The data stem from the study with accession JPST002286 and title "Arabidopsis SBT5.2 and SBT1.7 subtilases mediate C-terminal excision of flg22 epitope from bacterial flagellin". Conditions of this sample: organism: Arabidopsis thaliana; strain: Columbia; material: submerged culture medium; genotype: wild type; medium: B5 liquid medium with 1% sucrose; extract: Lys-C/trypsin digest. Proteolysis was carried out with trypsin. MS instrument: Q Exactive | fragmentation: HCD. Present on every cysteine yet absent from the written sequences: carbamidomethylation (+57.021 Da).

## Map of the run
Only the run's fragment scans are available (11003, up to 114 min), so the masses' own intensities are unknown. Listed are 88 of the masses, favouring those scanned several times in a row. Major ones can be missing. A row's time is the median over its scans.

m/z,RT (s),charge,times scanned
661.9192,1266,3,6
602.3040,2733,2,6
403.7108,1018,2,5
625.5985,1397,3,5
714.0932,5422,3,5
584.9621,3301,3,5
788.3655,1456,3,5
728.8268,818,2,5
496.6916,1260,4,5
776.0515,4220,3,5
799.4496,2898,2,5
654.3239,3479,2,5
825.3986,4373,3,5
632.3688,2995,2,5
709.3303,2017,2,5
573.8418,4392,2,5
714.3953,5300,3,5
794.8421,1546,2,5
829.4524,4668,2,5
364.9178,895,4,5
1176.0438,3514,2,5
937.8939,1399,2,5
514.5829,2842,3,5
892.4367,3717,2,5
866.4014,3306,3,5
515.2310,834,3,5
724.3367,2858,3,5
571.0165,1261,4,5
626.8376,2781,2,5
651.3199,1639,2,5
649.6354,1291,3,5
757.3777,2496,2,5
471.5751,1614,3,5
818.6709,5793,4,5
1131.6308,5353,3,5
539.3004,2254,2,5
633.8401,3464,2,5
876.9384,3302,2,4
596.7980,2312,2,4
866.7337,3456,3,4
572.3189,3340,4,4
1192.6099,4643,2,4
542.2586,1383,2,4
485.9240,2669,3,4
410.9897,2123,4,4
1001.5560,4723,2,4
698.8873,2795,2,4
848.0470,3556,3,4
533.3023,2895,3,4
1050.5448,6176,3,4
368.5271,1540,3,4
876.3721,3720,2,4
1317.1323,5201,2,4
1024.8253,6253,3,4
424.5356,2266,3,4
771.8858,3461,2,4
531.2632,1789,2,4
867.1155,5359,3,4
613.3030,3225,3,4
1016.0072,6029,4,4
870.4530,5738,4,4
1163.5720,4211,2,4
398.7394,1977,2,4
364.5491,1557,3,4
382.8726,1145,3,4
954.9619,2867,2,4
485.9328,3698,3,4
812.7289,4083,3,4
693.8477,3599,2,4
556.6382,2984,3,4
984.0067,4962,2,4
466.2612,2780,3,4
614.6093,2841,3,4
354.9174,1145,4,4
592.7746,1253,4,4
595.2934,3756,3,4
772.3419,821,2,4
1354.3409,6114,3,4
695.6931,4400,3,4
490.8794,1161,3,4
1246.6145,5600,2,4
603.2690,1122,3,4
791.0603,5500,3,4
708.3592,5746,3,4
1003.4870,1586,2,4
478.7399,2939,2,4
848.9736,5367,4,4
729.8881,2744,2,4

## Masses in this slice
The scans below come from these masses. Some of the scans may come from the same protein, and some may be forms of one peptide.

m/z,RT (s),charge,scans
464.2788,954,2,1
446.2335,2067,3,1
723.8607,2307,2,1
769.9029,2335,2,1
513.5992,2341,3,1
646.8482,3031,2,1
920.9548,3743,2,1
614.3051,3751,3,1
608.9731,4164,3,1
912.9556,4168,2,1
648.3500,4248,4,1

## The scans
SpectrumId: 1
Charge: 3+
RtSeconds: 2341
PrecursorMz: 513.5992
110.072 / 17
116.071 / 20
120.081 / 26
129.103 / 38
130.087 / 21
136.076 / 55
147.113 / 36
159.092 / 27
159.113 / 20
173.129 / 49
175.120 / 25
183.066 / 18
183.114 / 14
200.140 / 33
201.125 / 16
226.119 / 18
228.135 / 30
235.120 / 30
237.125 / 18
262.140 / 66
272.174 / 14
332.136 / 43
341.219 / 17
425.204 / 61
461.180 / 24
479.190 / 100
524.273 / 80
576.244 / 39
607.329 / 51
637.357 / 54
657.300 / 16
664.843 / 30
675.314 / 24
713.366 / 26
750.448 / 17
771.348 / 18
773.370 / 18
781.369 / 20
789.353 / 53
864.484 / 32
Interpreted peaks:
m/z 147.11: y1
m/z 262.14: y2
m/z 425.20: y3
m/z 524.27: y4
m/z 637.36: y5
m/z 750.45: y6
m/z 864.48: y7
m/z 235.12: b2
m/z 479.19: b4
m/z 576.24: b5
m/z 675.31: b6
m/z 789.35: b7
m/z 129.10: y1-18
m/z 130.09: y1-17
m/z 332.14: b3-18
m/z 461.18: b4-18
m/z 657.30: b6-18
m/z 771.35: b7-18
m/z 200.14: NL-28 internal
m/z 228.14: NL internal
m/z 341.22: NLI internal
m/z 110.07: imm. H
m/z 136.08: imm. Y
Putative peptide: HPDEPVNLIVYDK (near certain)
Source protein: phosphoglucomutase (alpha-D-glucose-1,6-bisphosphate-dependent) (AT9943_LOCUS5174, A0A7G2E3S3, Arabidopsis thaliana)

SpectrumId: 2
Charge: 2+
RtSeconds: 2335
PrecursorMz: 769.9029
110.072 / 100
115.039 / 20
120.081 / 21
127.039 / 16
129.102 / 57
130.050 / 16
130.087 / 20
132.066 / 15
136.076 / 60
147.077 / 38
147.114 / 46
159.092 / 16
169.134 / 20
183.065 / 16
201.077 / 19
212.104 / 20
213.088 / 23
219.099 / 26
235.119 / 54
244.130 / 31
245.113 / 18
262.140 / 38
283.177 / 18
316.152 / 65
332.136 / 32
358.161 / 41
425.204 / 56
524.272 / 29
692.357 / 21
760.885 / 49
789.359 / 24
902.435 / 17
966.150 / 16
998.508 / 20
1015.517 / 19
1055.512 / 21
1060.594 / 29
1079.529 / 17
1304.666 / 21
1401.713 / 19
Same neutral mass as scan 1, in a different charge state and at about the same time. The peaks in common include scan 1's b2, b7, y1, y2, y3 and y4.
Interpreted peaks:
m/z 147.11: y1
m/z 262.14: y2
m/z 425.20: y3
m/z 524.27: y4
m/z 1060.59: y9
m/z 1304.67: y11
m/z 1401.71: y12
m/z 235.12: b2
m/z 789.36: b7
m/z 902.44: b8
m/z 1015.52: b9
m/z 129.10: y1-18
m/z 130.09: y1-17
m/z 244.13: y2-18
m/z 245.11: y2-17
m/z 692.36: y12-18^2
m/z 332.14: b3-18
m/z 998.51: b9-17
m/z 760.89: p-18^2
m/z 213.09: PD internal
m/z 110.07: imm. H
m/z 136.08: imm. Y
Putative peptide: HPDEPVNLIVYDK (very likely)
Source protein: phosphoglucomutase (alpha-D-glucose-1,6-bisphosphate-dependent) (AT9943_LOCUS5174, A0A7G2E3S3, Arabidopsis thaliana)

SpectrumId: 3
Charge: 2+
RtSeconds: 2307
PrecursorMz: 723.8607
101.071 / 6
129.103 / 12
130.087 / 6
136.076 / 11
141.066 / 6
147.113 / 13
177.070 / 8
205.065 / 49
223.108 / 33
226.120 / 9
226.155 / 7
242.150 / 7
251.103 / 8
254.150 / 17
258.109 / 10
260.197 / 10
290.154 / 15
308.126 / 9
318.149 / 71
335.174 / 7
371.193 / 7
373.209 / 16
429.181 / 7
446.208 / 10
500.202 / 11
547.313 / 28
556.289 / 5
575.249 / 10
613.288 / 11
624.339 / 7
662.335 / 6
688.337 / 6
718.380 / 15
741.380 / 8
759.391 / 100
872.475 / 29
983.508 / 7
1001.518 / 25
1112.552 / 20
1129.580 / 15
Interpreted peaks:
m/z 147.11: y1
m/z 260.20: y2
m/z 547.31: y5
m/z 662.34: y6
m/z 759.39: y7
m/z 872.48: y8
m/z 1001.52: y9
m/z 1129.58: y10
m/z 205.07: b2
m/z 318.15: b3
m/z 446.21: b4
m/z 575.25: b5
m/z 688.34: b6
m/z 129.10: y1-18
m/z 130.09: y1-17
m/z 741.38: y7-18
m/z 371.19: y7-18^2
m/z 983.51: y9-18
m/z 1112.55: y10-17
m/z 556.29: y10-18^2
m/z 141.07: b2-64
m/z 254.15: b3-64
m/z 429.18: b4-17
m/z 624.34: b6-64
m/z 177.07: a2
m/z 290.15: a3
m/z 242.15: LQ internal
m/z 258.11: QE internal
m/z 500.20: PDGTE internal
m/z 613.29: PDGTEI internal
m/z 101.07: imm. Q
Putative peptide: M[+15.9949]GLQELPDGTEIK (near certain)
Source protein: phosphoglucomutase (alpha-D-glucose-1,6-bisphosphate-dependent) (AT9943_LOCUS5174, A0A7G2E3S3, Arabidopsis thaliana)

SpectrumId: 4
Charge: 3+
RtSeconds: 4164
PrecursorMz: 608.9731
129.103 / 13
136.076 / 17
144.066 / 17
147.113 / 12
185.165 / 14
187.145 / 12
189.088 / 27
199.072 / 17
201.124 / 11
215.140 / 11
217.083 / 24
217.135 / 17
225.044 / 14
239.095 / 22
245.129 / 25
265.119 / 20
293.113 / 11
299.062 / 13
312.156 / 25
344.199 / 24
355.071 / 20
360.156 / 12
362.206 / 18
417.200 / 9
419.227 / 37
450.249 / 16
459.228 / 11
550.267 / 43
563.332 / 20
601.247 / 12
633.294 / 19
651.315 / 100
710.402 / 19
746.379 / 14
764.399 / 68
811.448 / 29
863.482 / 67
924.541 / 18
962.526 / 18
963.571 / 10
Interpreted peaks:
m/z 147.11: y1
m/z 362.21: y3
m/z 419.23: y4
m/z 550.27: y5
m/z 651.32: y6
m/z 764.40: y7
m/z 217.08: b2
m/z 417.20: b4
m/z 129.10: y1-18
m/z 199.07: b2-18
m/z 312.16: b3-18
m/z 601.25: b6-18
m/z 189.09: a2
m/z 187.15: TL-28 internal
m/z 201.12: LS internal
m/z 215.14: TL internal
m/z 217.14: PF-28 internal
m/z 245.13: PF internal
m/z 344.20: PFV internal
m/z 360.16: DPF internal
m/z 459.23: DPFV internal
Putative peptide: DTLSSDPFVVITMGSQK (near certain)
Source protein: phosphoglucomutase (alpha-D-glucose-1,6-bisphosphate-dependent) (AT9943_LOCUS5174, A0A7G2E3S3, Arabidopsis thaliana)

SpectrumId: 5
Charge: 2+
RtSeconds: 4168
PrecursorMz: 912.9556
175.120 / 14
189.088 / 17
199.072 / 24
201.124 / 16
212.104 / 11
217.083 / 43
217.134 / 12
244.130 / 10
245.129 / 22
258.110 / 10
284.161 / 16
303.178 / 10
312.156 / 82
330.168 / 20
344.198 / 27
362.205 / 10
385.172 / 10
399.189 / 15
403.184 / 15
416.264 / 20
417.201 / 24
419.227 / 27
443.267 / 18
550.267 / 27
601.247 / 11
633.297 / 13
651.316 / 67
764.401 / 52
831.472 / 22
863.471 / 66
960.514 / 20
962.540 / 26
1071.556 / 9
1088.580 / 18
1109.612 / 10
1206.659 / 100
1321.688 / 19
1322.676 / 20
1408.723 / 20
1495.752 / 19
Same neutral mass as scan 4, in a different charge state and at about the same time. Shared peaks include that scan's b2, b4, y3, y4, y5, y6 and y7.
Interpreted peaks:
m/z 362.21: y3
m/z 419.23: y4
m/z 550.27: y5
m/z 651.32: y6
m/z 764.40: y7
m/z 863.47: y8
m/z 962.54: y9
m/z 1109.61: y10
m/z 1206.66: y11
m/z 1321.69: y12
m/z 1408.72: y13
m/z 1495.75: y14
m/z 217.08: b2
m/z 330.17: b3
m/z 417.20: b4
m/z 344.20: y3-18
m/z 199.07: b2-18
m/z 312.16: b3-18
m/z 399.19: b4-18
m/z 601.25: b6-18
m/z 189.09: a2
m/z 201.12: LS internal
m/z 217.13: PF-28 internal
m/z 245.13: PF internal
m/z 403.18: LSSD internal
m/z 443.27: PFVV internal
Putative peptide: DTLSSDPFVVITMGSQK (near certain)
Source protein: phosphoglucomutase (alpha-D-glucose-1,6-bisphosphate-dependent) (AT9943_LOCUS5174, A0A7G2E3S3, Arabidopsis thaliana)

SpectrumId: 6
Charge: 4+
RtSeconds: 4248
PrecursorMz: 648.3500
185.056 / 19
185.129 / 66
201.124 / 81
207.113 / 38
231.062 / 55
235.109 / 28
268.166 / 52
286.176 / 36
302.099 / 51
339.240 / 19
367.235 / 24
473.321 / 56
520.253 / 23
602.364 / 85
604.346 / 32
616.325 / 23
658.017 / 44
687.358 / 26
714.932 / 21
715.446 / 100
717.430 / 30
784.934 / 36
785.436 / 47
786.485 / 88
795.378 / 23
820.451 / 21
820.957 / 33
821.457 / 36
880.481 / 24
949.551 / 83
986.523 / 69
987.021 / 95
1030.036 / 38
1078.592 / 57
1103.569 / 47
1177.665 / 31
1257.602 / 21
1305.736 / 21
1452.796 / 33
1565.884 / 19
Interpreted peaks:
m/z 473.32: y4
m/z 602.36: y5
m/z 715.45: y6
m/z 786.49: y7
m/z 949.55: y8
m/z 1078.59: y9
m/z 1177.67: y10
m/z 1452.80: y12
m/z 1565.88: y13
m/z 880.48: y15^2
m/z 986.52: y17^2
m/z 658.02: y17^3
m/z 1030.04: y18^2
m/z 1103.57: y19^2
m/z 185.13: b2
m/z 286.18: b3
m/z 268.17: b3-18
m/z 367.24: b4-18
m/z 201.12: TV internal
m/z 207.11: FS-28 internal
m/z 235.11: FS internal
m/z 520.25: PDGHL internal
m/z 987.02: y17^2 iso1
Putative peptide: AITVFSPDGHLFQVEYALEAVRK (near certain)
Source protein: Proteasome subunit alpha type-7-B (PAD2, O24616, Arabidopsis thaliana) (or a close relative)

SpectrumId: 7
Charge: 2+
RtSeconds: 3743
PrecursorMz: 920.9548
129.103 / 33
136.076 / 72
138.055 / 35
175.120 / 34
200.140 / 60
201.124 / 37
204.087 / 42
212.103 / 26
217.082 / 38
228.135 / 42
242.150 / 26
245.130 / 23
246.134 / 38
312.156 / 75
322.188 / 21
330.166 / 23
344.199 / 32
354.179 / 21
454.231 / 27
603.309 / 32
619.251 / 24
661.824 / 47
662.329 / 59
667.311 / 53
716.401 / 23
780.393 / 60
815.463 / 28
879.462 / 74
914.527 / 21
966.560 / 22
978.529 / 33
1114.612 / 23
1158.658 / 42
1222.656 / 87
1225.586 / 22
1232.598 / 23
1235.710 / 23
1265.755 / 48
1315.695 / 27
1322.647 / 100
Relative to scan 4, the neutral mass is about 16.00 Da heavier. Recurring here: scan 4's b2. Moved by the same mass: scan 4's y6 to 667.31, y7 to 780.39.
Interpreted peaks:
m/z 667.31: y6
m/z 780.39: y7
m/z 879.46: y8
m/z 978.53: y9
m/z 1222.66: y11
m/z 217.08: b2
m/z 330.17: b3
m/z 619.25: b6
m/z 129.10: y1-18
m/z 603.31: y6-64
m/z 815.46: y8-64
m/z 914.53: y9-64
m/z 1158.66: y11-64
m/z 312.16: b3-18
m/z 344.20: PFV internal
Putative peptide: DTLSSDPFVVITM[+15.9949]GSQK (very likely)
Source protein: phosphoglucomutase (alpha-D-glucose-1,6-bisphosphate-dependent) (AT9943_LOCUS5174, A0A7G2E3S3, Arabidopsis thaliana)

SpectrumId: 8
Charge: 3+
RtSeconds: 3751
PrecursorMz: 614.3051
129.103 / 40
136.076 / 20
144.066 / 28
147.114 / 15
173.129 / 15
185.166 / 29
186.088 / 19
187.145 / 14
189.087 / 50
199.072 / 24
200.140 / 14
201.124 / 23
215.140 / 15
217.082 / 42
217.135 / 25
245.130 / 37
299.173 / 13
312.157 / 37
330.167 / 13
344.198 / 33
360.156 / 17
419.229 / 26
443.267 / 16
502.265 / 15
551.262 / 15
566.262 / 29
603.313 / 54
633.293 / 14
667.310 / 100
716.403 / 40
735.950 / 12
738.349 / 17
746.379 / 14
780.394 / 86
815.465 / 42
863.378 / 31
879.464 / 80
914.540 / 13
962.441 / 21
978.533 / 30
Same neutral mass as scan 7, at another charge and at about the same time. Recurring here: scan 7's b2, b3, y6, y7, y8 and y9.
Interpreted peaks:
m/z 147.11: y1
m/z 419.23: y4
m/z 566.26: y5
m/z 667.31: y6
m/z 780.39: y7
m/z 879.46: y8
m/z 978.53: y9
m/z 217.08: b2
m/z 330.17: b3
m/z 863.38: b8
m/z 962.44: b9
m/z 129.10: y1-18
m/z 502.27: y5-64
m/z 815.47: y8-64
m/z 914.54: y9-64
m/z 603.31: y11-17^2
m/z 199.07: b2-18
m/z 312.16: b3-18
m/z 189.09: a2
m/z 173.13: LS-28 internal
m/z 187.15: TL-28 internal
m/z 201.12: LS internal
m/z 215.14: TL internal
m/z 217.14: PF-28 internal
m/z 245.13: PF internal
m/z 344.20: PFV internal
m/z 360.16: DPF internal
m/z 443.27: PFVV internal
Putative peptide: DTLSSDPFVVITM[+15.9949]GSQK (near certain)
Source protein: phosphoglucomutase (alpha-D-glucose-1,6-bisphosphate-dependent) (AT9943_LOCUS5174, A0A7G2E3S3, Arabidopsis thaliana)

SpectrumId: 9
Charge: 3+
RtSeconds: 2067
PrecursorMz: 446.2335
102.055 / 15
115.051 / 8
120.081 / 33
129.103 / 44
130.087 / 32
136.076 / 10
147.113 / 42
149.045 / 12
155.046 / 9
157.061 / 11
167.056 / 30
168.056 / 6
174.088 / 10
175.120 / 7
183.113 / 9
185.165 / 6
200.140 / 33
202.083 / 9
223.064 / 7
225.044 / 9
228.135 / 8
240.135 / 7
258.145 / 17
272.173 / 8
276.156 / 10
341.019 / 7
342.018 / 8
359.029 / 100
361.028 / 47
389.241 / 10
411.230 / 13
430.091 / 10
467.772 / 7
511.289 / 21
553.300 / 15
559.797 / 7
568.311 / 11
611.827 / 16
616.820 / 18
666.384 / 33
Interpreted peaks:
m/z 147.11: y1
m/z 276.16: y2
m/z 389.24: y3
m/z 411.23: y6^2
m/z 467.77: y7^2
m/z 511.29: y8^2
m/z 568.31: y9^2
m/z 611.83: y10^2
m/z 202.08: b2
m/z 129.10: y1-18
m/z 130.09: y1-17
m/z 258.15: y2-18
m/z 559.80: y9-17^2
m/z 174.09: a2
m/z 102.06: imm. E
m/z 120.08: imm. F
Putative peptide: NSNSIREFLEK (likely); else NSNSLREFLEK (long shot)
Source protein: Proteasome subunit alpha type-7-B (PAD2, O24616, Arabidopsis thaliana) (or a close relative)

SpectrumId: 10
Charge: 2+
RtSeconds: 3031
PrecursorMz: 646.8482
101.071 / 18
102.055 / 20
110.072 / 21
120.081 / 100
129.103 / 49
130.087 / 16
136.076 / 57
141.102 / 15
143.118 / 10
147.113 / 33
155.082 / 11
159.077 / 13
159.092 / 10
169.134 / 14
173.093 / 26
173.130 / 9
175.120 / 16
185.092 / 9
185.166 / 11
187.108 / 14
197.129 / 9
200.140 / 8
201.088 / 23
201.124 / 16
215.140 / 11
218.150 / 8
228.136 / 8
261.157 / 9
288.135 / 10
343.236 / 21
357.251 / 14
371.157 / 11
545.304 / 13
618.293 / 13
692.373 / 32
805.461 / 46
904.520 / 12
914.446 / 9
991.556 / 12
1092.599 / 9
Interpreted peaks:
m/z 175.12: y1
m/z 545.30: y4
m/z 692.37: y5
m/z 805.46: y6
m/z 904.52: y7
m/z 991.56: y8
m/z 1092.60: y9
m/z 201.09: b2
m/z 371.16: b4-18
m/z 173.09: a2
m/z 101.07: imm. Q
m/z 102.06: imm. E
m/z 120.08: imm. F
Putative peptide: AETSVLFEQLR (near certain)
Source protein: Alanine--glyoxylate aminotransferase 2 homolog 1, mitochondrial (AGT2, Q940M2, Arabidopsis thaliana)

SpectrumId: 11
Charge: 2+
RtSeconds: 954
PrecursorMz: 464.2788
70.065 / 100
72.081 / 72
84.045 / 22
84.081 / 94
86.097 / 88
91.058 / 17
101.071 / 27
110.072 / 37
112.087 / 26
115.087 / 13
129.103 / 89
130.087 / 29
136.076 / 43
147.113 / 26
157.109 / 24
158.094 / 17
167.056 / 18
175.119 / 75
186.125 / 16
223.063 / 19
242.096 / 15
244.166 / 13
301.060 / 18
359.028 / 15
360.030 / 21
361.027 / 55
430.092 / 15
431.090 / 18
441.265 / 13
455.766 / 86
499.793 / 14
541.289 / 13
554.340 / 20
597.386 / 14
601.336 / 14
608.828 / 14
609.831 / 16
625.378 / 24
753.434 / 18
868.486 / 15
Interpreted peaks:
m/z 175.12: y1
m/z 601.34: y5
m/z 441.27: b4
m/z 554.34: b5
m/z 625.38: b6
m/z 753.43: b7
m/z 157.11: y1-18
m/z 158.09: y1-17
m/z 597.39: a6
m/z 455.77: p-17^2
m/z 84.05: imm. Q-17
m/z 86.10: imm. L/I
m/z 101.07: imm. Q
m/z 112.09: imm. R-17
Putative peptide: RGINLAQR (near certain)
Source protein: phosphoglucomutase (alpha-D-glucose-1,6-bisphosphate-dependent) (AT9943_LOCUS5174, A0A7G2E3S3, Arabidopsis thaliana)

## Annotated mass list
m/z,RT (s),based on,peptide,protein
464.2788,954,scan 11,RGINLAQR,"phosphoglucomutase (alpha-D-glucose-1,6-bisphosphate-dependent) (A0A7G2E3S3)"
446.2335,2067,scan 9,NSNSIREFLEK (I or L uncertain),PAD2 (or a close relative)
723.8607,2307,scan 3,M[+15.9949]GLQELPDGTEIK,"phosphoglucomutase (alpha-D-glucose-1,6-bisphosphate-dependent) (A0A7G2E3S3)"
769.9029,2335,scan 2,HPDEPVNLIVYDK,"phosphoglucomutase (alpha-D-glucose-1,6-bisphosphate-dependent) (A0A7G2E3S3)"
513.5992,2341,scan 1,HPDEPVNLIVYDK,"phosphoglucomutase (alpha-D-glucose-1,6-bisphosphate-dependent) (A0A7G2E3S3)"
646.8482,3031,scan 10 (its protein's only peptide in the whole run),AETSVLFEQLR,AGT2 (rests on one peptide)
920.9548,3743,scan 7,DTLSSDPFVVITM[+15.9949]GSQK,"phosphoglucomutase (alpha-D-glucose-1,6-bisphosphate-dependent) (A0A7G2E3S3)"
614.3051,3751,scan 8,DTLSSDPFVVITM[+15.9949]GSQK,"phosphoglucomutase (alpha-D-glucose-1,6-bisphosphate-dependent) (A0A7G2E3S3)"
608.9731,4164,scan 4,DTLSSDPFVVITMGSQK,"phosphoglucomutase (alpha-D-glucose-1,6-bisphosphate-dependent) (A0A7G2E3S3)"
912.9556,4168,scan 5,DTLSSDPFVVITMGSQK,"phosphoglucomutase (alpha-D-glucose-1,6-bisphosphate-dependent) (A0A7G2E3S3)"
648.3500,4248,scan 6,AITVFSPDGHLFQVEYALEAVRK,PAD2 (or a close relative)

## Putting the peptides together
- Scans 1, 2, 3, 4, 5, 7, 8 and 11: 4 peptides of phosphoglucomutase (alpha-D-glucose-1,6-bisphosphate-dependent) (AT9943_LOCUS5174, A0A7G2E3S3, Arabidopsis thaliana). These scans cover residues 14-38, 62-74 and 99-111 of its 783 residues.
- Scans 6 and 9: 2 peptides of Proteasome subunit alpha type-7-B (PAD2, O24616, Arabidopsis thaliana). These scans cover residues 7-29 and 166-176 of its 250 residues. Each could also come from a close relative.